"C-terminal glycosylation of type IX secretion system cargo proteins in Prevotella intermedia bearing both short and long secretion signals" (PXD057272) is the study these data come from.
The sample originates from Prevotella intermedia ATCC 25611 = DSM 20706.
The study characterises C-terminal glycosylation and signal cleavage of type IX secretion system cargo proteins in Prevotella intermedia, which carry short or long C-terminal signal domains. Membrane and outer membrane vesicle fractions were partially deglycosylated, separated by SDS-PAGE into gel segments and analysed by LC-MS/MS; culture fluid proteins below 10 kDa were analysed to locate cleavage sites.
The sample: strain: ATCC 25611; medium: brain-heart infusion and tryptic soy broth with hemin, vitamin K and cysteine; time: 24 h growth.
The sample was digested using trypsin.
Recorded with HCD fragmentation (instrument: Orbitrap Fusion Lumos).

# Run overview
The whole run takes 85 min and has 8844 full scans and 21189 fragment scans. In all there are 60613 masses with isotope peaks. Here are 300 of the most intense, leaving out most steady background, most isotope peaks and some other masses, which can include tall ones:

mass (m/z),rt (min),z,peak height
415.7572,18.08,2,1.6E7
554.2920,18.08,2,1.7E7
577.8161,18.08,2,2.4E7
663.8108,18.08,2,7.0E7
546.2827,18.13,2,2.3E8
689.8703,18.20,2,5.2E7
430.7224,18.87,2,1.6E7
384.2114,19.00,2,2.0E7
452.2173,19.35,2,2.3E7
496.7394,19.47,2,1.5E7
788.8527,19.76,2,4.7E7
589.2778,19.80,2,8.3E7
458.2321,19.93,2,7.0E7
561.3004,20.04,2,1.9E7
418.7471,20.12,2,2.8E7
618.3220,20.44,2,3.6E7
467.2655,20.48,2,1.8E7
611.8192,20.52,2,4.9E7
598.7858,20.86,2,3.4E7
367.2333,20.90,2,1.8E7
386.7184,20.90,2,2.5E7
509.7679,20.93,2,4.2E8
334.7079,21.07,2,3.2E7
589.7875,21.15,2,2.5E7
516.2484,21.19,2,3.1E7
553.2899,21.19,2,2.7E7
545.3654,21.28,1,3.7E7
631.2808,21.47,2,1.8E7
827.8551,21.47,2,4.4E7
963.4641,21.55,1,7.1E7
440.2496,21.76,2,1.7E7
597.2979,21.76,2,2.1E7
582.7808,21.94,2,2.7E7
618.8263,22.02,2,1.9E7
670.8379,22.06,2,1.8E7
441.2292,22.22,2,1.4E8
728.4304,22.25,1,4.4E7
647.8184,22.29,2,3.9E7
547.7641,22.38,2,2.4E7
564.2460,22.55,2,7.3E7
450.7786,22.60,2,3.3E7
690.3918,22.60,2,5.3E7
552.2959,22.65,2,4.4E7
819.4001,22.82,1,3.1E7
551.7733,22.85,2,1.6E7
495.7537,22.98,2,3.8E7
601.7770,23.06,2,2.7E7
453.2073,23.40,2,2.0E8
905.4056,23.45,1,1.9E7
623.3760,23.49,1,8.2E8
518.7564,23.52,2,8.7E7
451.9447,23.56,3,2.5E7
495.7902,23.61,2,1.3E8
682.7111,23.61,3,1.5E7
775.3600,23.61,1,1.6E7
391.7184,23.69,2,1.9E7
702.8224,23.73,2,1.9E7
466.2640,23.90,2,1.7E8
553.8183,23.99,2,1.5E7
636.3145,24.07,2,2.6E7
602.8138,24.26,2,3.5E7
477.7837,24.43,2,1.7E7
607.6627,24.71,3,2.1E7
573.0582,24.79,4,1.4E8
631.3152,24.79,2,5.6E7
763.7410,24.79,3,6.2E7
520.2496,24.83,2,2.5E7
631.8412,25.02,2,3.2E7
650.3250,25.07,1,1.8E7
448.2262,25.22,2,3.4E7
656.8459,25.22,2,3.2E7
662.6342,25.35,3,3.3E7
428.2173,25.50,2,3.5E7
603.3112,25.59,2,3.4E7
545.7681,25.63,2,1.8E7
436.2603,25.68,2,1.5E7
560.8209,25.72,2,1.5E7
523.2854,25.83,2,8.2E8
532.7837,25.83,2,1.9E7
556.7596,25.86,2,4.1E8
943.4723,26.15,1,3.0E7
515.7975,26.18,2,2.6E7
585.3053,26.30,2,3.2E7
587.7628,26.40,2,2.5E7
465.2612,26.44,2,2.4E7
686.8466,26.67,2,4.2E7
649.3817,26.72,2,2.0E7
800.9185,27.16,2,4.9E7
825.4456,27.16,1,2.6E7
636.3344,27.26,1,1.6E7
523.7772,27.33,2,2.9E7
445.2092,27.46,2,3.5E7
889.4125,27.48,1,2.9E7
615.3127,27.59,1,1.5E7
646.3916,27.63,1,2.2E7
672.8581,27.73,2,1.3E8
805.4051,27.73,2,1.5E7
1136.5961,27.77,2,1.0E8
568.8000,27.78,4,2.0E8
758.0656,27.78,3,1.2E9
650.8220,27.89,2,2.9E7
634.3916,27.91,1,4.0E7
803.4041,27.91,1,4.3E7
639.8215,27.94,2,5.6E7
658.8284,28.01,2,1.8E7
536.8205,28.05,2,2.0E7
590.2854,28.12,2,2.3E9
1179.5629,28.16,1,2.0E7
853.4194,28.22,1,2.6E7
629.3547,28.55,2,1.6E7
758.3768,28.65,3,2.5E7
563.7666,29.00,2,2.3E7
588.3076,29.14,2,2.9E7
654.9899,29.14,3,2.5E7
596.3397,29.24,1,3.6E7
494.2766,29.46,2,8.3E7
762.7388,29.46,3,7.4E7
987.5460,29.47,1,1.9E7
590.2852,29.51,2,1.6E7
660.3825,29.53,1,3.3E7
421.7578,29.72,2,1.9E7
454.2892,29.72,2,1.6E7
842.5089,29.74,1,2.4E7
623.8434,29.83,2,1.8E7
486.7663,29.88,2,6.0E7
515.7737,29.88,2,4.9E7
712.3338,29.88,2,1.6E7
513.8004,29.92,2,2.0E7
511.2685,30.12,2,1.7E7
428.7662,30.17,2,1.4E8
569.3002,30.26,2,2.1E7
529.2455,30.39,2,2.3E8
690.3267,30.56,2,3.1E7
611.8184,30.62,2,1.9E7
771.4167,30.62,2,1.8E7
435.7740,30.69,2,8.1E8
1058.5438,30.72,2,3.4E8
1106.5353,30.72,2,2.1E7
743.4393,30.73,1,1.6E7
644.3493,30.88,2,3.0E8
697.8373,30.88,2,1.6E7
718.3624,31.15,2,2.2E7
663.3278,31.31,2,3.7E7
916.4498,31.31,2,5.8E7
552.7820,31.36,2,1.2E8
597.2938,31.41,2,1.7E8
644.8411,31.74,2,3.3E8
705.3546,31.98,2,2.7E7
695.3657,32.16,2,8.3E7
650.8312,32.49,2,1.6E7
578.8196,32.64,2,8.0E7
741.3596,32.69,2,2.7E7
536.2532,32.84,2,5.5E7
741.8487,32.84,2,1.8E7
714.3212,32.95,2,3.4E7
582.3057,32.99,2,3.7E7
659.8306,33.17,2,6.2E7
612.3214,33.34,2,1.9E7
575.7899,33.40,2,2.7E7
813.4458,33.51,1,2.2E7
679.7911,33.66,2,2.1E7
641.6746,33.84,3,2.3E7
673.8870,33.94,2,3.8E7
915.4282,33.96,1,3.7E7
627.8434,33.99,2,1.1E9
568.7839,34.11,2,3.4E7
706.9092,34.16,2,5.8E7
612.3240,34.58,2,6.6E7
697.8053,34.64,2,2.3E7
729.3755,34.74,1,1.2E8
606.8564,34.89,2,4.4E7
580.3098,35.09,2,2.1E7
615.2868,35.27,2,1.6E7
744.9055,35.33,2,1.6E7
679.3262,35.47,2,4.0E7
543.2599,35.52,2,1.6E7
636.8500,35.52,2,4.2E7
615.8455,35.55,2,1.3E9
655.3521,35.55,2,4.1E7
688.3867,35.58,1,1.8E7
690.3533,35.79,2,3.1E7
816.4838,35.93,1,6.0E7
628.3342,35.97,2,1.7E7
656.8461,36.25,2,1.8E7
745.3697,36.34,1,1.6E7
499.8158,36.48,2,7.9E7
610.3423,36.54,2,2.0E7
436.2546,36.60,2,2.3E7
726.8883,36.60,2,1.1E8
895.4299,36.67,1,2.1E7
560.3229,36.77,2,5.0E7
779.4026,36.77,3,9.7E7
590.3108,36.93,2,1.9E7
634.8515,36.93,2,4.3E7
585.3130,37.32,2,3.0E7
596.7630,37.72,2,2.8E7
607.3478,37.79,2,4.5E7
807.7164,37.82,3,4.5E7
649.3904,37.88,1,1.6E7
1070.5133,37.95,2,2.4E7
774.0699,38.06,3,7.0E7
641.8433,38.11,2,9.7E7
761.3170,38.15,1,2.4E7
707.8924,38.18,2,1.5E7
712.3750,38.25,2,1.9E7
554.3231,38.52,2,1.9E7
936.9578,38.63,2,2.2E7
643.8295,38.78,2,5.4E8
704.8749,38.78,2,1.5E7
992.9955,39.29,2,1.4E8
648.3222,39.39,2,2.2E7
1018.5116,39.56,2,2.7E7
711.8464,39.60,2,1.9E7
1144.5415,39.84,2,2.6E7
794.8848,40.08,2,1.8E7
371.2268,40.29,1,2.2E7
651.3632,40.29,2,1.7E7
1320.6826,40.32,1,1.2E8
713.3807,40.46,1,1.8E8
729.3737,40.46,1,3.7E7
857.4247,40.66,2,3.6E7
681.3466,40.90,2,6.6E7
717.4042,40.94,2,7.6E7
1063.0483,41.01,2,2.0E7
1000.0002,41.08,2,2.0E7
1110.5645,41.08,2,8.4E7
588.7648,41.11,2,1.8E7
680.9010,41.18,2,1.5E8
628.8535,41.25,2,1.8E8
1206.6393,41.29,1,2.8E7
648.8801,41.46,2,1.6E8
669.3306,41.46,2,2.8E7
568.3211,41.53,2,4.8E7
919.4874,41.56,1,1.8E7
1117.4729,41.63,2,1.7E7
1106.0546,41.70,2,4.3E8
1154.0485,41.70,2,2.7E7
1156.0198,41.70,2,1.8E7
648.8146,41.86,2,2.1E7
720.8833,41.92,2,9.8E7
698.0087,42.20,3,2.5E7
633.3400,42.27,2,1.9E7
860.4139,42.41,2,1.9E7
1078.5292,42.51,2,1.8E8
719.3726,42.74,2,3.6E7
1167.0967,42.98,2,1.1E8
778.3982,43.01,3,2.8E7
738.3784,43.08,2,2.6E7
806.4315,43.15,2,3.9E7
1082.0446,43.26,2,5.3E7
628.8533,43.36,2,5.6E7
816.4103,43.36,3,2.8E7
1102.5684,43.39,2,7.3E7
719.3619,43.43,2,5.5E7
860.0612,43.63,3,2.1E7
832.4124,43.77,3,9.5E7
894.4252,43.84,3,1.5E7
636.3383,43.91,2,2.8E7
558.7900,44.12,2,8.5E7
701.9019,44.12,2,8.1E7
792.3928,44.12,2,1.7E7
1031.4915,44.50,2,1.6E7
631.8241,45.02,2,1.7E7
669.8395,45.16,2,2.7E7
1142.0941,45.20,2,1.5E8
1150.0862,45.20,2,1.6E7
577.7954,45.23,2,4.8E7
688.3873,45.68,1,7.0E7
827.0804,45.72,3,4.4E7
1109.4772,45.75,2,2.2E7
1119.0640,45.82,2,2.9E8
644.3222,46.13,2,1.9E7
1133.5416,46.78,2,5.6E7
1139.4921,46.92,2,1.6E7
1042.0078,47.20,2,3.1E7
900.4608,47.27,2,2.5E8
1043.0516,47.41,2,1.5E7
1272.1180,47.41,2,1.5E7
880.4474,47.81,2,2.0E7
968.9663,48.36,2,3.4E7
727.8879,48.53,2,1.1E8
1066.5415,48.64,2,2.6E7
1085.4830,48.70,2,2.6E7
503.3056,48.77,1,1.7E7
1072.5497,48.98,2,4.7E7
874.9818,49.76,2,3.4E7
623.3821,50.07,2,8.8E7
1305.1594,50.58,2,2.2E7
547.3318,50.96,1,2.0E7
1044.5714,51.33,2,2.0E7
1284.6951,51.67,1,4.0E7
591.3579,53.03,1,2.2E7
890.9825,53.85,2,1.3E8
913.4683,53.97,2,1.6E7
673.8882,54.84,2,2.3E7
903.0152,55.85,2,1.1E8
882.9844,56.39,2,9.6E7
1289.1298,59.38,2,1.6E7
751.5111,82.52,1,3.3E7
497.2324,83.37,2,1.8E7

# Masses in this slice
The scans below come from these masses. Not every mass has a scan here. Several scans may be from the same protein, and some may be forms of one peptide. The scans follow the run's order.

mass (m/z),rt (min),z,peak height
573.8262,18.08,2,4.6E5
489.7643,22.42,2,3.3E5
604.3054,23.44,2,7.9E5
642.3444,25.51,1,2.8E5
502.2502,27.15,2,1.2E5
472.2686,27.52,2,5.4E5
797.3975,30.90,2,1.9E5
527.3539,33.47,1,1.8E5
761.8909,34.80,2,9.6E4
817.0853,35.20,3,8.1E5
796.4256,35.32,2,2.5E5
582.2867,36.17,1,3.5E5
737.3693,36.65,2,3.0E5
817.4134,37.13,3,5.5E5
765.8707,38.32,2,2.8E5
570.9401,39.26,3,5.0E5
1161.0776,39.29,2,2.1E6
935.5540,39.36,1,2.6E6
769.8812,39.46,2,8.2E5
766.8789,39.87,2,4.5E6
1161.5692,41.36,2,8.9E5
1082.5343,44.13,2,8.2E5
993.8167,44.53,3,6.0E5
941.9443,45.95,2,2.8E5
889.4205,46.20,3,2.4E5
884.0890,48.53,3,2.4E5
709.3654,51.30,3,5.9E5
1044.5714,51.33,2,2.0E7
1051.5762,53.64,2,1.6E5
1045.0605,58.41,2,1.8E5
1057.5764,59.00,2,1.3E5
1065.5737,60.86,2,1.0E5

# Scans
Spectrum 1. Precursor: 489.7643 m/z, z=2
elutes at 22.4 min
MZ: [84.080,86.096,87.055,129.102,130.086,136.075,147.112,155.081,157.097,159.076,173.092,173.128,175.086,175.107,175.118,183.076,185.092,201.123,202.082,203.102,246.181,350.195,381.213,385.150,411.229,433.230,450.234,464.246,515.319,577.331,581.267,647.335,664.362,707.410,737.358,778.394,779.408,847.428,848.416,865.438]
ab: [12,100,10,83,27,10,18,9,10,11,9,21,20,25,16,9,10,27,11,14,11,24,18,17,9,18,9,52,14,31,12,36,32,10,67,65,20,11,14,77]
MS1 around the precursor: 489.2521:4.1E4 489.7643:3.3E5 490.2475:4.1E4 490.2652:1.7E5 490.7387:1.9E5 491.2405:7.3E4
Explained peaks:
ion	m/z
y1 +R	175.118
y4 +TTS	464.246
y5 +I	577.331
y6 +S	664.362
y8 +SN	865.438
b2 +IS	201.123
y6-NH3	647.335
y8-H2O	847.428
y8-NH3	848.416
a2	173.128
internal TT-CO	175.107
internal TT-H2O	185.092
internal SN	202.082
internal TT	203.102
imm L/I	86.096
imm N	87.055
Putative peptide: ISNSITTSR (high)
Source protein: GLPGLI family protein (CTI18_11985, A0A2G8I7Y4)

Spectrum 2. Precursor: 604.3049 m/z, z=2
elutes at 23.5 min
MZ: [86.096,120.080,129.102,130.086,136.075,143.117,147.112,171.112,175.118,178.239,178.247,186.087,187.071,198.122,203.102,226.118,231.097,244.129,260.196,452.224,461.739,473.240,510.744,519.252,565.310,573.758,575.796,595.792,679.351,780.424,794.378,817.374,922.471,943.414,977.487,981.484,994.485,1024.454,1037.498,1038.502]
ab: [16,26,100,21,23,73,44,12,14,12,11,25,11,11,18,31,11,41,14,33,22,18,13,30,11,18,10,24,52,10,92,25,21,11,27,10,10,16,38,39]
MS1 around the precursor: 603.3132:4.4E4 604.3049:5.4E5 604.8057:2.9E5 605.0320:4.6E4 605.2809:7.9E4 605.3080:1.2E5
Explained peaks:
ion	m/z
y1 +R	175.118
y3 +YN	452.224
y4 +I	565.310
y5 +N	679.351
y6 +D	794.378
y7 +K	922.471
y7²⁺	461.739
y8 +D	1037.498
y8²⁺	519.252
y9²⁺ +I	575.796
b2 +GI	171.112
y8-NH3²⁺	510.744
a2	143.117
p-NH3²⁺	595.792
internal DK	244.129
imm L/I	86.096
imm Y	136.075
y8 isotope	1038.502
Putative peptide: GIDKDNIYNR (high)
Source protein: DHH family phosphoesterase (CUB97_10150, A0A2M8M3F7)

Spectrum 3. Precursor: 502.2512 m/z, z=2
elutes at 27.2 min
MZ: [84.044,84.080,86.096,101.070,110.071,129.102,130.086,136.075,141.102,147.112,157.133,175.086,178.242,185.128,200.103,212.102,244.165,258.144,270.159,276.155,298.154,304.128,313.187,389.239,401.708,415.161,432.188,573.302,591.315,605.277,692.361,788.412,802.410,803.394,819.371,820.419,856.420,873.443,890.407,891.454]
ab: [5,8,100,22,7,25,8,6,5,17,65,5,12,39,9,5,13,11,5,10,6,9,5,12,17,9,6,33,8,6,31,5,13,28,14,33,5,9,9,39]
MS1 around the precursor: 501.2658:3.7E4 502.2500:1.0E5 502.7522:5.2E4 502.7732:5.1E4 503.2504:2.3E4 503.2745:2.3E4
Explained peaks: no ion series assigned
Putative peptide: unidentified

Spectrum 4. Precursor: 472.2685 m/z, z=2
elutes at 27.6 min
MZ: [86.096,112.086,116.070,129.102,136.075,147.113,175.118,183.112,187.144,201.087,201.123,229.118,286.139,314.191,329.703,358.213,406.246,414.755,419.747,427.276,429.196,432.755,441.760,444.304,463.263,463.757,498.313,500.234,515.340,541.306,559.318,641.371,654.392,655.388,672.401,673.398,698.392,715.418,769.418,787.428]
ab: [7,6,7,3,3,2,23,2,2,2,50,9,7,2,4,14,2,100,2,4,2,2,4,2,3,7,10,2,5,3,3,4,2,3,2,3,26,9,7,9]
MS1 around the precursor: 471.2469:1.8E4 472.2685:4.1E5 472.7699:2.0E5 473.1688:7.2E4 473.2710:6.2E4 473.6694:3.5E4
Explained peaks:
ion	m/z
y1 +R	175.118
y3 +LR	444.304
y4 +A	515.340
y5²⁺ +E[Methyl]	329.703
y6 +G	715.418
y6²⁺	358.213
y7²⁺ +L	414.755
b2 +DL	229.118
b3 +G	286.139
b4 +E[Methyl]	429.196
b5 +A	500.234
b7 +LR	769.418
y2-NH3	314.191
y3-NH3	427.276
y4-NH3	498.313
y5-NH3	641.371
y6-NH3	698.392
y7-NH3²⁺	406.246
a2	201.123
p-H2O²⁺	463.263
p-NH3²⁺	463.757
internal GE[Methyl]	201.087
imm L/I	86.096
imm R-NH3	112.086
Putative peptide: DLGE[Methyl]ALRR (fairly high)
Source protein: Pyridoxal 5'-phosphate synthase subunit PdxS (pdxS, A0A0S3UJQ7)

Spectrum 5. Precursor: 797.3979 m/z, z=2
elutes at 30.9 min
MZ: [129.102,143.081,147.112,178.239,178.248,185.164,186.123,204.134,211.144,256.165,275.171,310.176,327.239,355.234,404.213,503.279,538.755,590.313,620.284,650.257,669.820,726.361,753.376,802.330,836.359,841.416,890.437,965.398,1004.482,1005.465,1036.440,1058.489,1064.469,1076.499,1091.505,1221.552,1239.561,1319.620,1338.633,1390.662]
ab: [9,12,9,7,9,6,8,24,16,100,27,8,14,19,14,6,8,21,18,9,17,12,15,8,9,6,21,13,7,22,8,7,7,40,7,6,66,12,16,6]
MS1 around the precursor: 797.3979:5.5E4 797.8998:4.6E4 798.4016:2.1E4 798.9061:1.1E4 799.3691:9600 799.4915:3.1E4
Explained peaks:
ion	m/z
y1 +K	147.112
y2 +G	204.134
y3 +A	275.171
y4 +E	404.213
y5 +V	503.279
y6 +S	590.313
y7 +Y	753.376
y8 +H	890.437
y9 +D	1005.465
y10 +A	1076.499
y10²⁺	538.755
y11 +Y	1239.561
y11²⁺	620.284
y12 +V	1338.633
y12²⁺	669.820
y13²⁺ +L	726.361
b2 +AA	143.081
b3 +L	256.165
b4 +V	355.234
b8	841.416
b9 +Y	1004.482
b10 +S	1091.505
b12 +VE	1319.620
b13 +A	1390.662
y1-H2O	129.102
y2-H2O	186.123
y10-H2O	1058.489
y11-H2O	1221.552
a4	327.239
Putative peptide: AALVYADHYSVEAGK (high)
Source protein: Glycosyl transferase (CTM53_08270, A0AAJ3RU13)

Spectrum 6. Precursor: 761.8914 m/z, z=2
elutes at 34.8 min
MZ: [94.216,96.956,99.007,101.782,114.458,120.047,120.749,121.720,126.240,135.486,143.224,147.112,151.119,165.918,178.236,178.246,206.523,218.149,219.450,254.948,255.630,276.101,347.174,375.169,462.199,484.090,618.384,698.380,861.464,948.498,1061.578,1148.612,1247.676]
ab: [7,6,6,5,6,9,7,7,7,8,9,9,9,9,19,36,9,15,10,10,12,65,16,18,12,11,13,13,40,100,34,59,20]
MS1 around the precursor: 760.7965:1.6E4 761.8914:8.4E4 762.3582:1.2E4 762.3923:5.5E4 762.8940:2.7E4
Explained peaks:
ion	m/z
y1 +K	147.112
y2 +A	218.149
y6	618.384
y9 +GGE	861.464
y10 +S	948.498
y11 +I	1061.578
y12 +S	1148.612
y13 +V	1247.676
b3 +AGM[Oxidation]	276.101
b4 +V	375.169
b5 +S	462.199
a4	347.174
Putative peptide: AGM[Oxidation]VSISGGESSLIAK (high)
Source protein: OmpA-like domain-containing protein (CLI71_07180, A0A2A6EFB3)

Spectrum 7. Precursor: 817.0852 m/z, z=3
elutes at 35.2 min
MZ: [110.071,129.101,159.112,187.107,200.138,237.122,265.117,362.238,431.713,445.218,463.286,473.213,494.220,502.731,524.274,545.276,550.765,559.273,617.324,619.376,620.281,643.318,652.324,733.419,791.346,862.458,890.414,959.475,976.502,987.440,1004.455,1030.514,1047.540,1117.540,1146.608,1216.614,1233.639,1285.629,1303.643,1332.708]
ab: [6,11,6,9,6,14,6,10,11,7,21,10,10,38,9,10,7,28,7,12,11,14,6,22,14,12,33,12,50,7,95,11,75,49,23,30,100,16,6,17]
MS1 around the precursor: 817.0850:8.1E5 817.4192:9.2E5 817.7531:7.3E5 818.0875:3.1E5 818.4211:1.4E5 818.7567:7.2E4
Explained peaks:
ion	m/z
y3 +SKK	362.238
y4 +T	463.286
y6 +GV	619.376
y7 +N	733.419
y8 +E	862.458
y9 +N	976.502
y10 +A	1047.540
y10²⁺	524.274
y11 +V	1146.608
y12 +S	1233.639
y12²⁺	617.324
y13 +V	1332.708
b2 +TY	265.117
b4 +AH	473.213
b5 +F	620.281
b7 +NG	791.346
b8 +V	890.414
b9 +N	1004.455
b9²⁺	502.731
b10 +L	1117.540
b10²⁺	559.273
b11 +V	1216.614
b12 +S	1303.643
b12²⁺	652.324
y1-H2O	129.101
y9-NH3	959.475
y10-NH3	1030.514
b9-NH3²⁺	494.220
b10-NH3²⁺	550.765
b12-H2O	1285.629
b12-H2O²⁺	643.318
a2	237.122
a4	445.218
internal VS-CO	159.112
internal VS	187.107
imm H	110.071
Putative peptide: TYAHFNGVNLVSVANENGVTSKK (high)
Source protein: Probable glycine dehydrogenase (decarboxylating) subunit 1 (gcvPA, A0A2G9IEW3)

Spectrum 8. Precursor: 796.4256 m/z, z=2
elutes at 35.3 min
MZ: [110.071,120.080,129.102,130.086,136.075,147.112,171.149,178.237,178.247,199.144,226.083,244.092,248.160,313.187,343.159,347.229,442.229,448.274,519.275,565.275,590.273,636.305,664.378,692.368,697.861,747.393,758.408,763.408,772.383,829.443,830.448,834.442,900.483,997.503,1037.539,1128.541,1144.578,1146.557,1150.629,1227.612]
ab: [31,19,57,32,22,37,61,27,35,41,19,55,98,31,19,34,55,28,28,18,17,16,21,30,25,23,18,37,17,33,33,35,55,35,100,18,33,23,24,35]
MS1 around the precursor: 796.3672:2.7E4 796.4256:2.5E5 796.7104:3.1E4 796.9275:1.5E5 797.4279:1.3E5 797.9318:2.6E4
Explained peaks:
ion	m/z
y1 +K	147.112
y2 +T	248.160
y3 +V	347.229
y4 +T	448.274
y6 +YF	758.408
y7 +A	829.443
y8 +A	900.483
y9 +H	1037.539
y9²⁺	519.275
y10 +L	1150.629
b2 +VV	199.144
b3 +N	313.187
b4 +E	442.229
b6 +LH	692.368
b7 +A	763.408
b8 +A	834.442
b9 +Y	997.503
b10 +F	1144.578
y1-H2O	129.102
y1-NH3	130.086
b11-H2O	1227.612
a2	171.149
a6	664.378
internal NE-H2O	226.083
internal NE	244.092
internal VNE	343.159
imm H	110.071
imm F	120.080
imm Y	136.075
y7 isotope	830.448
Putative peptide: VVNELHAAYFTVTK (high)
Source protein: DHH family phosphoesterase (CUB97_10150, A0A2M8M3F7)

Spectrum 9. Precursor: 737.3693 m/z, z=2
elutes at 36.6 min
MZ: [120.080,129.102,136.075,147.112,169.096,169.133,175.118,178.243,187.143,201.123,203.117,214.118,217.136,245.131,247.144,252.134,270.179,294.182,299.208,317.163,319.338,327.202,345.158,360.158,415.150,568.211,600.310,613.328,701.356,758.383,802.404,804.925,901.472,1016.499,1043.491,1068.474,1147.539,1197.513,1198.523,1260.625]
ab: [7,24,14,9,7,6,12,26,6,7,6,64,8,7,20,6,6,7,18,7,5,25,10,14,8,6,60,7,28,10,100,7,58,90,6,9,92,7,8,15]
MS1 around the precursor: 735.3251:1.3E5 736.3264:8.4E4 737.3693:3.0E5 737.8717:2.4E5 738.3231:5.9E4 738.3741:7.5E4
Explained peaks:
ion	m/z
y1 +R	175.118
y5	600.310
y6 +T	701.356
y7 +T	802.404
y8 +V	901.472
y9 +D	1016.499
y10 +M	1147.539
y11 +I	1260.625
b3 +GGV	214.118
b4 +I	327.202
a4	299.208
internal VT	201.123
internal IM-CO	217.136
internal IM	245.131
internal GVI	270.179
internal IMD	360.158
Putative peptide: GGVIMDVTTPEQAR (high)
Source protein: Pyridoxal 5'-phosphate synthase subunit PdxS (pdxS, A0A0S3UJQ7)

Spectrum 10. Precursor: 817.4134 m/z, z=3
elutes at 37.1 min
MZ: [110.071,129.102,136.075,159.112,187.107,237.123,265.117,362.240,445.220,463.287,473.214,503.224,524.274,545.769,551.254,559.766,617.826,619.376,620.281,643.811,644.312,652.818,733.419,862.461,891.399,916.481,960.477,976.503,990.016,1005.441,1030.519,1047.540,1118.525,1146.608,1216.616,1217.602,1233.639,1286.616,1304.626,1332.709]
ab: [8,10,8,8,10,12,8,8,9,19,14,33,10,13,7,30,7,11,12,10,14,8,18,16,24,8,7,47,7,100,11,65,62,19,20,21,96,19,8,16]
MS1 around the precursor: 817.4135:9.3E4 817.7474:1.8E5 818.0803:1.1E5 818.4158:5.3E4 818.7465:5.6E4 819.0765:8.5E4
Compared with scan 7, this peptide measures about 0.98 Da heavier. Shared peaks include scan 7's y7, y8, y9, y10, y10²⁺, y11, y12 and y13. Shifted by that mass, divided by the ion's charge: scan 7's b8 to 891.399, b9 to 1005.441, b9²⁺ to 503.224, b10 to 1118.525, b10²⁺ to 559.766.
Explained peaks:
ion	m/z
y3 +SKK	362.240
y4 +T	463.287
y6 +GV	619.376
y7 +N	733.419
y8 +E	862.461
y9 +N	976.503
y10 +A	1047.540
y10²⁺	524.274
y11 +V	1146.608
y12 +S	1233.639
y13 +V	1332.709
b2 +TY	265.117
b4 +AH	473.214
b5 +F	620.281
b8 +N[Deamidated]GV	891.399
b9 +N	1005.441
b9²⁺	503.224
b10 +L	1118.525
b10²⁺	559.766
b11 +V	1217.602
b12 +S	1304.626
b12²⁺	652.818
y1-H2O	129.102
y10-NH3	1030.519
y12-NH3	1216.616
b10-NH3²⁺	551.254
b12-H2O	1286.616
b12-H2O²⁺	643.811
a2	237.123
a4	445.220
internal VS-CO	159.112
internal VS	187.107
imm H	110.071
imm Y	136.075
b12-H2O²⁺ isotope	644.312
Putative peptide: TYAHFN[Deamidated]GVNLVSVANENGVTSKK (fairly high)
Source protein: Probable glycine dehydrogenase (decarboxylating) subunit 1 (gcvPA, A0A2G9IEW3)

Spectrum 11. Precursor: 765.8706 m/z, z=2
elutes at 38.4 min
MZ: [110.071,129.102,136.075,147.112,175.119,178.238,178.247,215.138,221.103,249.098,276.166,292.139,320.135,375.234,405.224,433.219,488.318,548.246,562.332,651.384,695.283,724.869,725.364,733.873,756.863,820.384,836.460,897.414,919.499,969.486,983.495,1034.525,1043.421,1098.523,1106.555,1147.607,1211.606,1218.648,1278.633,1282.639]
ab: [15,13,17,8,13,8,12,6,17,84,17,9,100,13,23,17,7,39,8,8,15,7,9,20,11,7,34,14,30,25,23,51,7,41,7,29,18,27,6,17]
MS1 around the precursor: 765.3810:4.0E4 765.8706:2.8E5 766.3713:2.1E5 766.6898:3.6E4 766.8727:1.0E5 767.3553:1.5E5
Explained peaks:
ion	m/z
y1 +R	175.119
y2 +T	276.166
y3 +V	375.234
y4 +L	488.318
y5 +Y	651.384
y7 +AN	836.460
y8 +M[Oxidation]	983.495
y9 +D	1098.523
y10 +L	1211.606
y11 +A	1282.639
b2 +[Glu->pyro-Glu]-EH	249.098
b3 +A	320.135
b4 +L	433.219
b5 +D	548.246
b6 +M[Oxidation]	695.283
b9 +ANY	1043.421
y8-CH4SO	919.499
y9-CH4SO	1034.525
y10-CH4SO	1147.607
y11-CH4SO	1218.648
a2	221.103
a3	292.139
a4	405.224
p-CH4SO²⁺	733.873
p-H2O²⁺	756.863
imm H	110.071
imm Y	136.075
Putative peptide: [Glu->pyro-Glu]-EHALDM[Oxidation]ANYLVTR (medium)
Source protein: Ferritin (CTI18_11170, A0A246ESF1), if the peptide is right

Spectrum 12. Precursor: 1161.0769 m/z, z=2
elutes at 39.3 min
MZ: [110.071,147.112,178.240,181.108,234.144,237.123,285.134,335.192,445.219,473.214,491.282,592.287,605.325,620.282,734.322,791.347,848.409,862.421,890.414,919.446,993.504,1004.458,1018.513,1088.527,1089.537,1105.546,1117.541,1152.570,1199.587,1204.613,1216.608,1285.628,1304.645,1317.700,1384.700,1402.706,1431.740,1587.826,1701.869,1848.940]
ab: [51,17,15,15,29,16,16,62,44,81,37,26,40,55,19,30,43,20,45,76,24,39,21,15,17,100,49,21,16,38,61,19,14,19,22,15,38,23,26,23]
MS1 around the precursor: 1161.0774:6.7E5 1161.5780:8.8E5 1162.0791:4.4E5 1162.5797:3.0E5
Relative to scan 7, this peptide measures about 128.09 Da lighter. Shared peaks include that scan's b4, b5, b7, b8, b9, b10 and b11. Shifted by that mass: that scan's y3 to 234.144 (y2 here), y4 to 335.192 (y3 here), y6 to 491.282 (y5 here), y7 to 605.325 (y6 here), y9 to 848.409 (y8 here).
Explained peaks:
ion	m/z
y1 +K	147.112
y2 +S	234.144
y3 +T	335.192
y5 +GV	491.282
y6 +N	605.325
y8 +NE	848.409
y9 +A	919.446
y10 +V	1018.513
y11 +S	1105.546
y12 +V	1204.613
y13 +L	1317.700
y14 +N	1431.740
y16 +GV	1587.826
y17 +N	1701.869
y18 +F	1848.940
y19²⁺ +H	993.504
b4	473.214
b5 +F	620.282
b6 +N	734.322
b7 +G	791.347
b8 +V	890.414
b9 +N	1004.458
b10 +L	1117.541
b11 +V	1216.608
b13 +SV	1402.706
y11-NH3	1088.527
b11-NH3	1199.587
b12-H2O	1285.628
b13-H2O	1384.700
a2	237.123
a4	445.219
a5	592.287
a8	862.421
p-NH3²⁺	1152.570
internal HF	285.134
imm H	110.071
y11-NH3 isotope	1089.537
Putative peptide: TYAHFNGVNLVSVANENGVTSK (high)
Source protein: Probable glycine dehydrogenase (decarboxylating) subunit 1 (gcvPA, A0A2G9IEW3)

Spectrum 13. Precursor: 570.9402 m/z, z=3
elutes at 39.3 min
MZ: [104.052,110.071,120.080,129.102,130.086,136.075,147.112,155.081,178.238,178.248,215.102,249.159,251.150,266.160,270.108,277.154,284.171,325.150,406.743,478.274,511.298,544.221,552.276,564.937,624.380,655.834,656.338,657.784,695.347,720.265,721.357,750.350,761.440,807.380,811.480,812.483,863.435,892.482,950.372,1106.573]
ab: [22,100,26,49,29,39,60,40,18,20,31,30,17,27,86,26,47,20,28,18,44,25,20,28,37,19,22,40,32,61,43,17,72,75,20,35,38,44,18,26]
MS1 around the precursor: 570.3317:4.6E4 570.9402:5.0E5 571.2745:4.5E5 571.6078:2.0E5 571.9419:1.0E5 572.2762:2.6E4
Explained peaks:
ion	m/z
y1 +K	147.112
y2 +H	284.171
y4 +NI	511.298
y5 +I	624.380
y6 +H	761.440
y7 +M	892.482
y9 +DV	1106.573
y11²⁺ +GF	655.834
y12²⁺ +M	721.357
y14²⁺ +GD	807.380
b2 +PG	155.081
b3 +D	270.108
b7	720.265
b9 +VM	950.372
b10²⁺ +H	544.221
b12²⁺ +IN	657.784
y1-H2O	129.102
y1-NH3	130.086
y2-H2O	266.160
p-H2O³⁺	564.937
internal DV	215.102
internal HI	251.150
internal HINI	478.274
imm M	104.052
imm H	110.071
imm F	120.080
y11²⁺ isotope	656.338
Putative peptide: PGDMGFDVMHINIHK (high)
Source protein: Probable glycine dehydrogenase (decarboxylating) subunit 2 (gcvPB, A0AAD1BI10)

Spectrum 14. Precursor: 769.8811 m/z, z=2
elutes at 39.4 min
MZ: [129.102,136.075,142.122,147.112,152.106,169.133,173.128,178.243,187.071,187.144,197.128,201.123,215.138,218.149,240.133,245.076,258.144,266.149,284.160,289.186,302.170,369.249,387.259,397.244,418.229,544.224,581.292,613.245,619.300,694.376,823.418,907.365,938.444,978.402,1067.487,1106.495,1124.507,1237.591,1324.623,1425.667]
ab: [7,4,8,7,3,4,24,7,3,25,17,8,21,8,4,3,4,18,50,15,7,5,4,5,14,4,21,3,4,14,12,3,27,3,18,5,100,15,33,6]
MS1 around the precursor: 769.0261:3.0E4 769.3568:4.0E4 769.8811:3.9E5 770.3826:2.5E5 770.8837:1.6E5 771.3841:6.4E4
Explained peaks:
ion	m/z
y1 +K	147.112
y2 +A	218.149
y3 +A	289.186
y4 +E	418.229
y5 +Y	581.292
y6 +L	694.376
y7 +E	823.418
y8 +D	938.444
y9 +E	1067.487
y10 +G	1124.507
y11 +L	1237.591
y11²⁺	619.300
y12 +S	1324.623
y13 +T	1425.667
b2 +LT	215.138
b3 +S	302.170
y1-H2O	129.102
y2-NH3	201.123
y10-H2O	1106.495
b2-H2O	197.128
b3-H2O	284.160
b4-H2O	397.244
a2	187.144
internal GE	187.071
internal SLG-H2O	240.133
internal ED	245.076
internal SLG	258.144
imm Y	136.075
Putative peptide: LTSLGEDELYEAAK (high)
Source protein: Pyridoxal 5'-phosphate synthase subunit PdxS (pdxS, A0A0S3UJQ7)

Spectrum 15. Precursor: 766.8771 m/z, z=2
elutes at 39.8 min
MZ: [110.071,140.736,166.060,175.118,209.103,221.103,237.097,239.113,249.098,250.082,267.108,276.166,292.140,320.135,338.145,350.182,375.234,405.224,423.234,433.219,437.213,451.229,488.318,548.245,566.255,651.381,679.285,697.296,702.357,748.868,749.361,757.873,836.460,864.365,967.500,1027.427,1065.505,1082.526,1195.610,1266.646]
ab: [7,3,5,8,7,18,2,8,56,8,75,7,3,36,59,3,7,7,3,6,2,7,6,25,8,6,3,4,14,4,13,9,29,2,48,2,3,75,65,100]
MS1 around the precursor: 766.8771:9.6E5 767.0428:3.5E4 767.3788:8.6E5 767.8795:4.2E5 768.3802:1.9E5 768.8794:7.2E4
Explained peaks:
ion	m/z
y1 +R	175.118
y2 +T	276.166
y3 +V	375.234
y4 +L	488.318
y5 +Y	651.381
y7 +AN	836.460
y8 +M	967.500
y9 +D	1082.526
y10 +L	1195.610
y11 +A	1266.646
y12²⁺ +H	702.357
b2 +EH	267.108
b3 +A	338.145
b4 +L	451.229
b5 +D	566.255
b6 +M	697.296
y9-NH3	1065.505
b2-H2O	249.098
b3-H2O	320.135
b4-H2O	433.219
b5-H2O	548.245
b6-H2O	679.285
b8-H2O	864.365
b9-H2O	1027.427
a2	239.113
a4	423.234
p-H2O²⁺	757.873
internal HA	209.103
internal HALD	437.213
imm H	110.071
Putative peptide: EHALDMANYLVTR (high)
Source protein: Ferritin (CTI18_11170, A0A246ESF1)

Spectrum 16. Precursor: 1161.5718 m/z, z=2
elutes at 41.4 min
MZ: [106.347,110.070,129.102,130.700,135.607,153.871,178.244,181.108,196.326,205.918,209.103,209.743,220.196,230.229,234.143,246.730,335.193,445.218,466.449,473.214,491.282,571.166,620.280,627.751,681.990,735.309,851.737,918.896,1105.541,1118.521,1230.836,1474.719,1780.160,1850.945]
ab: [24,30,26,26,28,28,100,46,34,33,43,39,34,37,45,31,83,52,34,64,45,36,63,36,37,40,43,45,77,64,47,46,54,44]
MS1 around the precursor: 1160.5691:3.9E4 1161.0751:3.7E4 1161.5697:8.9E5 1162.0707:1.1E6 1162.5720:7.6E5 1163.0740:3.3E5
Relative to scan 12, the neutral mass is about 0.99 Da heavier. Recurring here: scan 12's b4, b5, y2, y3, y5 and y11. Shifted by that mass: scan 12's b6 to 735.309, b10 to 1118.521.
Explained peaks:
ion	m/z
y2 +SK	234.143
y3 +T	335.193
y5 +GV	491.282
y11	1105.541
b4	473.214
b5 +F	620.280
b6 +N[Deamidated]	735.309
b10	1118.521
b14	1474.719
y1-H2O	129.102
a4	445.218
imm H	110.070
Putative peptide: TYAHFN[Deamidated]GVNLVSVANENGVTSK (fairly high)
Source protein: Probable glycine dehydrogenase (decarboxylating) subunit 1 (gcvPA, A0A2G9IEW3)

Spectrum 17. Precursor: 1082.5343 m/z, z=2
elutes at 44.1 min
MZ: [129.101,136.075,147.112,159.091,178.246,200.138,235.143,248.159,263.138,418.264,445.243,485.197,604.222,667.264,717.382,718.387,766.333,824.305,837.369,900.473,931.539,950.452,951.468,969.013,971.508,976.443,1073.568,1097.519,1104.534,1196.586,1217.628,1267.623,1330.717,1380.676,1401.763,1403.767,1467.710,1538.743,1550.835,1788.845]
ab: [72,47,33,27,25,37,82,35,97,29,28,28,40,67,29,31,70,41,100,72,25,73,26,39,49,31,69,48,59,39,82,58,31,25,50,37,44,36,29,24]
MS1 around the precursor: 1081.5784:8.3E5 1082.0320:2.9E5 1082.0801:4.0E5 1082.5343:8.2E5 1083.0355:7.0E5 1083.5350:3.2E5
Explained peaks: no ion series assigned
Putative peptide: no reliable match

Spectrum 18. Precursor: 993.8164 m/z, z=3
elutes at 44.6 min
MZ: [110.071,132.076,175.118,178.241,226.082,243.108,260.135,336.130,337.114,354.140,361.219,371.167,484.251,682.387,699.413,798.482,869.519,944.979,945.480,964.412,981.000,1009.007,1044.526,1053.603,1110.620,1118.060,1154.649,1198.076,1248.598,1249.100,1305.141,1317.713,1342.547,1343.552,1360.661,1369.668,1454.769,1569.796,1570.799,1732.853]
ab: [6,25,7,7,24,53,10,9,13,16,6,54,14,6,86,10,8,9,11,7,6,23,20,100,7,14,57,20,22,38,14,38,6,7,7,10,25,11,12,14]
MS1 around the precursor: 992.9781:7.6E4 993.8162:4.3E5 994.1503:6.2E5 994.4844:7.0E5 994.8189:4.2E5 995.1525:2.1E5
Explained peaks:
ion	m/z
y1 +R	175.118
y3 +VS	361.219
y6 +PQI	699.413
y7 +V	798.482
y8 +A	869.519
y10 +PS	1053.603
y11 +T	1154.649
y12 +Y	1317.713
y13 +H	1454.769
y14 +D	1569.796
y15 +Y	1732.853
y17²⁺ +GV	944.979
y19²⁺ +GA	1009.007
y20²⁺ +A	1044.526
y21²⁺ +F	1118.060
y22²⁺ +C[Carbamidomethyl]	1198.076
y23²⁺ +T	1248.598
y24²⁺ +L	1305.141
b2 +NQ	243.108
b3 +Q	371.167
b4 +L	484.251
y6-NH3	682.387
y25-NH3²⁺	1360.661
b2-NH3	226.082
b3-NH3	354.140
imm H	110.071
y17²⁺ isotope	945.480
y23²⁺ isotope	1249.100
y14 isotope	1570.799
Putative peptide: NQQLTC[Carbamidomethyl]FAGAGVYDHYTPSAVPQIVSR (high)
Source protein: Probable glycine dehydrogenase (decarboxylating) subunit 1 (gcvPA, A0A2G9IEW3)

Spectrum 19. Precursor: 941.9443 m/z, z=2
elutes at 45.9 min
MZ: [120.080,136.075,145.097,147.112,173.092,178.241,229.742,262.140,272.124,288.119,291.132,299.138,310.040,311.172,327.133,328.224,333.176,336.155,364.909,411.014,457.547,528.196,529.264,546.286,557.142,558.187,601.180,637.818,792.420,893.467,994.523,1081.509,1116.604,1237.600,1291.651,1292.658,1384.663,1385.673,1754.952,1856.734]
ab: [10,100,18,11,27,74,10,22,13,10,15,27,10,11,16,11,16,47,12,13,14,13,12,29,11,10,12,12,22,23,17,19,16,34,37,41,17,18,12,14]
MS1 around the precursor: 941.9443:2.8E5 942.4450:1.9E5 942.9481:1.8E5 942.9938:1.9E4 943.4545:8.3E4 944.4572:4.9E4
Explained peaks:
ion	m/z
y1 +K	147.112
y2 +D	262.140
y3 +A	333.176
y5 +NV	546.286
y7 +FV	792.420
y8 +T	893.467
y9 +T	994.523
y11 +DQ	1237.600
y12 +F	1384.663
b2 +TA	173.092
b3 +Y	336.155
y5-NH3	529.264
a2	145.097
internal YY-CO	299.138
internal YY	327.133
imm F	120.080
imm Y	136.075
y12 isotope	1385.673
Putative peptide: TAYYFDQTTFVNVADK (high)
Source protein: GLPGLI family protein (CTI18_11985, A0A2G8I7Y4)

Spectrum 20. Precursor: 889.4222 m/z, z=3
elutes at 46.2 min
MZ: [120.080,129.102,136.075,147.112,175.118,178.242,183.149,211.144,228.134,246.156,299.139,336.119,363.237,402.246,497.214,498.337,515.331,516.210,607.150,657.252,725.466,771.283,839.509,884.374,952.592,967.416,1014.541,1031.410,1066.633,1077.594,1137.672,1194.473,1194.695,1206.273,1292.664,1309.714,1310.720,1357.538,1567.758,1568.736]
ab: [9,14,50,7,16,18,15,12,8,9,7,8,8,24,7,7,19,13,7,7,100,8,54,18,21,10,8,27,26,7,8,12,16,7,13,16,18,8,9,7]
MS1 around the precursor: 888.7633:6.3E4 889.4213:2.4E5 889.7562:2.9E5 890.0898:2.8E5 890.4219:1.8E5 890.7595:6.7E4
Explained peaks:
ion	m/z
y1 +R	175.118
y2 +A	246.156
y4 +GV	402.246
y5 +L	515.331
y7 +PL	725.466
y7²⁺	363.237
y8 +N	839.509
y9 +L	952.592
y10 +N	1066.633
y11 +A	1137.672
y12 +G	1194.695
y13 +D	1309.714
b4	497.214
b5 +C[Carbamidomethyl]	657.252
b7 +GG	771.283
b8 +L	884.374
b9 +M[Oxidation]	1031.410
b9²⁺	516.210
b10 +Y	1194.473
b11 +Y	1357.538
b9-CH4SO	967.416
internal PL-CO	183.149
internal PL	211.144
internal NL	228.134
internal YDG	336.119
imm Y	136.075
y13 isotope	1310.720
Putative peptide: MVHEC[Carbamidomethyl]GGLM[Oxidation]YYDGANLNPLLGVAR (high)
Source protein: Probable glycine dehydrogenase (decarboxylating) subunit 2 (gcvPB, A0AAD1BI10)

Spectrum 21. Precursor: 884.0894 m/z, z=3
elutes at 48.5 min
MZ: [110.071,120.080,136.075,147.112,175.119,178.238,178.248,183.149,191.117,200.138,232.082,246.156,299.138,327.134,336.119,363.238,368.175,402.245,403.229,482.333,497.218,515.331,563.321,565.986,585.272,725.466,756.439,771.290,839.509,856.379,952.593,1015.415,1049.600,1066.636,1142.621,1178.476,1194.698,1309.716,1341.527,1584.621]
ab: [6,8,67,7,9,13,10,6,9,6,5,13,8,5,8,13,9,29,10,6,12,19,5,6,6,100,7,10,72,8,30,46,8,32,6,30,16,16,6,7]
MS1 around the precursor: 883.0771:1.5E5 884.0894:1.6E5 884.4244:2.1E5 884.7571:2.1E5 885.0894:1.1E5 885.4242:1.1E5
Relative to scan 20, the neutral mass is about 16.00 Da lighter. Shared peaks include that scan's y5, y7, y7²⁺, y8, y9, y10, y12 and y13. Moved by the same mass: that scan's b9 to 1015.415, b10 to 1178.476.
Explained peaks:
ion	m/z
y1 +R	175.119
y2 +A	246.156
y4 +GV	402.245
y5 +L	515.331
y7 +PL	725.466
y7²⁺	363.238
y8 +N	839.509
y9 +L	952.593
y10 +N	1066.636
y12 +GA	1194.698
y13 +D	1309.716
b3 +MVH	368.175
b4 +E	497.218
b7 +C[Carbamidomethyl]GG	771.290
b9 +LM	1015.415
b10 +Y	1178.476
b14	1584.621
y10-NH3	1049.600
internal YY-CO	299.138
internal YY	327.134
internal YDG	336.119
imm H	110.071
imm Y	136.075
Putative peptide: MVHEC[Carbamidomethyl]GGLMYYDGANLNPLLGVAR (high)
Source protein: Probable glycine dehydrogenase (decarboxylating) subunit 2 (gcvPB, A0AAD1BI10)

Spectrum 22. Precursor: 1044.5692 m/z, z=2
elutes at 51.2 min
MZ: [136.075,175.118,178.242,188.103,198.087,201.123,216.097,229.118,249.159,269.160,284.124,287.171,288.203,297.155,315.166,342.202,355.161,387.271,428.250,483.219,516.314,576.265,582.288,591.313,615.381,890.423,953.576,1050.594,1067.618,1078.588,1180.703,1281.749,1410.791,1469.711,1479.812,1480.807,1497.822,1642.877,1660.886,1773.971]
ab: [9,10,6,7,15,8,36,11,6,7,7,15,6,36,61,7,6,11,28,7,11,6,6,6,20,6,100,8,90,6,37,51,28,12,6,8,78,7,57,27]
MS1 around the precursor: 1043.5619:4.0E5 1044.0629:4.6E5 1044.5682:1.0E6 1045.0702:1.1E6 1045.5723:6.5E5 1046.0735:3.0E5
Explained peaks:
ion	m/z
y1 +R	175.118
y2 +L	288.203
y3 +V	387.271
y4 +E	516.314
y5 +V	615.381
y8 +PQI	953.576
y9 +N	1067.618
y10 +I	1180.703
y11 +T	1281.749
y12 +E	1410.791
y13 +S	1497.822
y14 +Y	1660.886
y15 +L	1773.971
b2 +NT	216.097
b3 +V	315.166
b4 +L	428.250
b5 +Y	591.313
y9-NH3	1050.594
y13-H2O	1479.812
y13-NH3	1480.807
y14-H2O	1642.877
b2-H2O	198.087
b3-H2O	297.155
b8-H2O	890.423
a2	188.103
a3	287.171
internal TV	201.123
internal VE	229.118
internal IVE	342.202
imm Y	136.075
Putative peptide: NTVLYSETINPQIVEVLR (high)
Source protein: a variant or close relative of Probable glycine dehydrogenase (decarboxylating) subunit 1 (gcvPA, A0A2G9IEW3)

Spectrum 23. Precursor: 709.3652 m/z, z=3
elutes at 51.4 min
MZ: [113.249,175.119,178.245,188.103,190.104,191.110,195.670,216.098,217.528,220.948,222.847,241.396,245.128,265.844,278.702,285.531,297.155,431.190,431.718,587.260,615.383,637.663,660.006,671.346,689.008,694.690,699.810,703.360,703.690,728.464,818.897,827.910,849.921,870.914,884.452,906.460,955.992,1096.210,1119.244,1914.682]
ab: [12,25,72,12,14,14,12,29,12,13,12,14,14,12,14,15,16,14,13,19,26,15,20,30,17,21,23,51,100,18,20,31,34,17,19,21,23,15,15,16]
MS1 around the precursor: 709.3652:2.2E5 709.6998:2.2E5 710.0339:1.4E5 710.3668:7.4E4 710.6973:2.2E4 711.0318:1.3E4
Explained peaks:
ion	m/z
y1 +R	175.119
y5	615.383
y6 +I	728.464
y14²⁺	849.921
y15²⁺ +L	906.460
y16²⁺ +V	955.992
y17³⁺ +T	671.346
b2 +NT	216.098
b3-H2O	297.155
a2	188.103
p-H2O³⁺	703.360
p-NH3³⁺	703.690
Putative peptide: NTVLYSETINPQIVEVLR plus a potassium ion in place of a proton (+37.956 Da), site not determined (low)
Source protein: a variant or close relative of Probable glycine dehydrogenase (decarboxylating) subunit 1 (gcvPA, A0A2G9IEW3), if the peptide is right

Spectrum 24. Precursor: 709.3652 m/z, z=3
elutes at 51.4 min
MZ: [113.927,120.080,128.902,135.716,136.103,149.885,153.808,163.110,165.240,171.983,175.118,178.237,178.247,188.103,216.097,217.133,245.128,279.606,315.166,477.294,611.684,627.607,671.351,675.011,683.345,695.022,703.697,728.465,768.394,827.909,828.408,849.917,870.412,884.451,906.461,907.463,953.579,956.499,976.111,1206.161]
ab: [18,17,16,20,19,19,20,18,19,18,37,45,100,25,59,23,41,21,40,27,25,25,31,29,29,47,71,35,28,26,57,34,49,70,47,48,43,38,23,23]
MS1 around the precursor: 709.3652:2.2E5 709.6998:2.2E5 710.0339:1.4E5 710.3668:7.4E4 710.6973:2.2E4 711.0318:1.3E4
Explained peaks:
ion	m/z
y1 +R	175.118
y6	728.465
y8 +PQ	953.579
y8²⁺	477.294
y13²⁺	768.394
y14²⁺ +Y	849.917
y15²⁺ +L	906.461
y17³⁺ +TV	671.351
b2 +NT	216.097
b3 +V	315.166
a2	188.103
p-NH3³⁺	703.697
Putative peptide: NTVLYSETINPQIVEVLR and a potassium ion in place of a proton (+37.956 Da), position not fixed by the fragments (low)
Source protein: a variant or close relative of Probable glycine dehydrogenase (decarboxylating) subunit 1 (gcvPA, A0A2G9IEW3), if the peptide is right

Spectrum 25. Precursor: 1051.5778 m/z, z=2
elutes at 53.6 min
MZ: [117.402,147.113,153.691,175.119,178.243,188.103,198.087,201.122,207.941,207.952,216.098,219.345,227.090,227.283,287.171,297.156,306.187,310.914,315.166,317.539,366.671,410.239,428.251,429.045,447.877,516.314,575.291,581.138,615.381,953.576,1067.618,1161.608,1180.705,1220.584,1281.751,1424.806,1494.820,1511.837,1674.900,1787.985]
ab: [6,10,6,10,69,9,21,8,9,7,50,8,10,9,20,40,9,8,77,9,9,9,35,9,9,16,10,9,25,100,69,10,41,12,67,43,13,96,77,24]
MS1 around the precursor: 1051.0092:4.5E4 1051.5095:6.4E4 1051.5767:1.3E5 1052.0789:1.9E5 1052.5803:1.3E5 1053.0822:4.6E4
Explained peaks:
ion	m/z
y1 +R	175.119
y4 +EVL	516.314
y12	1424.806
y13 +S	1511.837
y14 +Y	1674.900
y15 +L	1787.985
b2 +NT	216.098
b3 +V	315.166
b4 +L	428.251
y13-NH3	1494.820
b2-H2O	198.087
b3-H2O	297.156
b4-H2O	410.239
a2	188.103
a3	287.171
internal TV	201.122
Putative peptide: NTVLYSETINPQIIEVLR (fairly high)
Source protein: a variant or close relative of Probable glycine dehydrogenase (decarboxylating) subunit 1 (gcvPA, A0A2G9IEW3)

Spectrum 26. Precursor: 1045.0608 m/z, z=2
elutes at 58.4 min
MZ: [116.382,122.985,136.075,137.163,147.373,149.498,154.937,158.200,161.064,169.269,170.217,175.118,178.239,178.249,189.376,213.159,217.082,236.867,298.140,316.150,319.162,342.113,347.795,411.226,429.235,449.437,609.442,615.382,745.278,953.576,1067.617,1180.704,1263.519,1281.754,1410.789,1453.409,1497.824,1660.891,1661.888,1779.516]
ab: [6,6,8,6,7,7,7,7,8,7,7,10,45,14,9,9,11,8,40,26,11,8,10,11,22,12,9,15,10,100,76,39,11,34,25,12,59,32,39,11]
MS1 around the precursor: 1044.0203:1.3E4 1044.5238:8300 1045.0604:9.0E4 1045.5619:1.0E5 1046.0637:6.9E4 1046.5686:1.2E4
Compared with scan 22, this peptide measures about 0.98 Da heavier. Shared peaks include that scan's y5, y8, y9, y10, y11, y12, y13 and y14. Moved by the same mass: scan 22's b2 to 217.082, b3 to 316.150, b4 to 429.235.
Explained peaks:
ion	m/z
y1 +R	175.118
y5	615.382
y8 +PQI	953.576
y9 +N	1067.617
y10 +I	1180.704
y11 +T	1281.754
y12 +E	1410.789
y13 +S	1497.824
y14 +Y	1660.891
b2 +N[Deamidated]T	217.082
b3 +V	316.150
b4 +L	429.235
b3-H2O	298.140
b4-H2O	411.226
internal VL	213.159
imm Y	136.075
y14 isotope	1661.888
Putative peptide: N[Deamidated]TVLYSETINPQIVEVLR (high)
Source protein: a variant or close relative of Probable glycine dehydrogenase (decarboxylating) subunit 1 (gcvPA, A0A2G9IEW3)

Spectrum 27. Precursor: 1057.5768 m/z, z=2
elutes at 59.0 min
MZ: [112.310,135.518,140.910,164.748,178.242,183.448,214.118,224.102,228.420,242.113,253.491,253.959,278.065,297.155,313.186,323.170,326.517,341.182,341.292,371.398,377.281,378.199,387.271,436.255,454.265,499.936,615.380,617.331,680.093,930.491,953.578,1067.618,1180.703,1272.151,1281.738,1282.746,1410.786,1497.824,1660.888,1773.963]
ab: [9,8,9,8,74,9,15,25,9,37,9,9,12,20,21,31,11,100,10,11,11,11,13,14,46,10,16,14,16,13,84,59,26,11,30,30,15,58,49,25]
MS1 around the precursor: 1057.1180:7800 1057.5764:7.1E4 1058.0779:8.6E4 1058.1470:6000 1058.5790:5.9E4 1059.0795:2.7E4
Against scan 22, the neutral mass is about 26.02 Da heavier. The peaks in common include scan 22's y5, y8, y9, y10, y12, y13, y14 and y15. Shifted by that mass: that scan's b2 to 242.113, b3 to 341.182, b4 to 454.265, b5 to 617.331.
Explained peaks:
ion	m/z
y3 +VLR	387.271
y5 +VE	615.380
y8 +PQI	953.578
y9 +N	1067.618
y10 +I	1180.703
y12 +ET	1410.786
y13 +S	1497.824
y14 +Y	1660.888
y15 +L	1773.963
b2 +[Delta:H(2)C(2)]-NT	242.113
b3 +V	341.182
b4 +L	454.265
b5 +Y	617.331
b2-H2O	224.102
b3-H2O	323.170
b4-H2O	436.255
a2	214.118
a3	313.186
Putative peptide: [Delta:H(2)C(2)]-NTVLYSETINPQIVEVLR (fairly high)
Source protein: a variant or close relative of Probable glycine dehydrogenase (decarboxylating) subunit 1 (gcvPA, A0A2G9IEW3)

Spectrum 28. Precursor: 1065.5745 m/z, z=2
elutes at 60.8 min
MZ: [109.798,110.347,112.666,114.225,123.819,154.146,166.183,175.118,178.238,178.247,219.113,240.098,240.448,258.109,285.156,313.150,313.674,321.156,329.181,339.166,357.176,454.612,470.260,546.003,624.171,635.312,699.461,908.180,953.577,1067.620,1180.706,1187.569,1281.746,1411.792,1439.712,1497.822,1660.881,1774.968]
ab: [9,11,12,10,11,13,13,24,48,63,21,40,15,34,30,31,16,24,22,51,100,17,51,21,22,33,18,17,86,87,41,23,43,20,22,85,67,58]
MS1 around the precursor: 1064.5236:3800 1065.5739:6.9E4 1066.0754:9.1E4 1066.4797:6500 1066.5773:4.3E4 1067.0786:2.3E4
Relative to scan 22, the neutral mass is about 42.01 Da heavier. Recurring here: that scan's y1, y8, y9, y10, y11, y13 and y14. Shifted by that mass: that scan's b2 to 258.109, b3 to 357.176, b4 to 470.260.
Explained peaks:
ion	m/z
y1 +R	175.118
y8	953.577
y9 +N	1067.620
y10 +I	1180.706
y11 +T	1281.746
y13 +SE	1497.822
y14 +Y	1660.881
b2 +[Acetyl]-NT	258.109
b3 +V	357.176
b4 +L	470.260
b2-H2O	240.098
b3-H2O	339.166
a3	329.181
Putative peptide: [Acetyl]-NTVLYSETINPQIVEVLR (fairly high)
Source protein: a variant or close relative of Probable glycine dehydrogenase (decarboxylating) subunit 1 (gcvPA, A0A2G9IEW3)

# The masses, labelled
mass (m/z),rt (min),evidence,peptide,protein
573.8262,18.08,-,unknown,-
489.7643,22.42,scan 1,ISNSITTSR,GLPGLI family protein (A0A2G8I7Y4)
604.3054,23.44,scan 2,GIDKDNIYNR,DHH family phosphoesterase (A0A2M8M3F7)
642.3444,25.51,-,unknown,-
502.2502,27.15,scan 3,unknown,-
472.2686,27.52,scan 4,DLGE[Methyl]ALRR,pdxS
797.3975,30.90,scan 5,AALVYADHYSVEAGK,Glycosyl transferase (A0AAJ3RU13)
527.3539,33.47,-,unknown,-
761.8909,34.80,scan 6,AGM[Oxidation]VSISGGESSLIAK,OmpA-like domain-containing protein (A0A2A6EFB3)
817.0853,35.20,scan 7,TYAHFNGVNLVSVANENGVTSKK,gcvPA
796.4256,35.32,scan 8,VVNELHAAYFTVTK,DHH family phosphoesterase (A0A2M8M3F7)
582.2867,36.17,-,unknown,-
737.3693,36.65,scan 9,GGVIMDVTTPEQAR,pdxS
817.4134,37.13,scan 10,TYAHFN[Deamidated]GVNLVSVANENGVTSKK,gcvPA
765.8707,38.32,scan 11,[Glu->pyro-Glu]-EHALDM[Oxidation]ANYLVTR (uncertain),"Ferritin (A0A246ESF1), if the peptide is right"
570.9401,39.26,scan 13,PGDMGFDVMHINIHK,gcvPB
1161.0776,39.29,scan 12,TYAHFNGVNLVSVANENGVTSK,gcvPA
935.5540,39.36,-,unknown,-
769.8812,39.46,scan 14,LTSLGEDELYEAAK,pdxS
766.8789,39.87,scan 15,EHALDMANYLVTR,Ferritin (A0A246ESF1)
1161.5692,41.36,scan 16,TYAHFN[Deamidated]GVNLVSVANENGVTSK,gcvPA
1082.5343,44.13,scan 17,unknown,-
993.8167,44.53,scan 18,NQQLTC[Carbamidomethyl]FAGAGVYDHYTPSAVPQIVSR,gcvPA
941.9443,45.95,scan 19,TAYYFDQTTFVNVADK,GLPGLI family protein (A0A2G8I7Y4)
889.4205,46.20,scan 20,MVHEC[Carbamidomethyl]GGLM[Oxidation]YYDGANLNPLLGVAR,gcvPB
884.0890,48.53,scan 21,MVHEC[Carbamidomethyl]GGLMYYDGANLNPLLGVAR,gcvPB
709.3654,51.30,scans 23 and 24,"NTVLYSETINPQIVEVLR plus a potassium ion in place of a proton (+37.956 Da), site not determined (only a guess)","a variant or close relative of gcvPA, if the peptide is right"
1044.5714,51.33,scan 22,NTVLYSETINPQIVEVLR,a variant or close relative of gcvPA
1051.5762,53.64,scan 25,NTVLYSETINPQIIEVLR,a variant or close relative of gcvPA
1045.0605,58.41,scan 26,N[Deamidated]TVLYSETINPQIVEVLR,a variant or close relative of gcvPA
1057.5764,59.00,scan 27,[Delta:H(2)C(2)]-NTVLYSETINPQIVEVLR,a variant or close relative of gcvPA
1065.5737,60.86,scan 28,[Acetyl]-NTVLYSETINPQIVEVLR,a variant or close relative of gcvPA

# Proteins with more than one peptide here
- Scans 1 and 19: 2 peptides of GLPGLI family protein (CTI18_11985, A0A2G8I7Y4). These scans cover residues 88-103 and 206-214 of its 272 residues.
- Scans 2 and 8: 2 peptides of DHH family phosphoesterase (CUB97_10150, A0A2M8M3F7). These scans cover residues 202-211 and 234-247 of its 347 residues.
- Scans 4, 9 and 14: 3 peptides of Pyridoxal 5'-phosphate synthase subunit PdxS (pdxS, A0A0S3UJQ7). These scans cover residues 18-31, 130-137 and 173-186 of its 291 residues.
- Scans 7, 10, 12, 16, 18, 22, 25, 26, 27 and 28: 5 peptides of Probable glycine dehydrogenase (decarboxylating) subunit 1 (gcvPA, A0A2G9IEW3) or of its close relatives. Scans 23 and 24 may belong here too.
- Scans 13, 20 and 21: 2 peptides of Probable glycine dehydrogenase (decarboxylating) subunit 2 (gcvPB, A0AAD1BI10). These scans cover residues 232-270 of its 492 residues.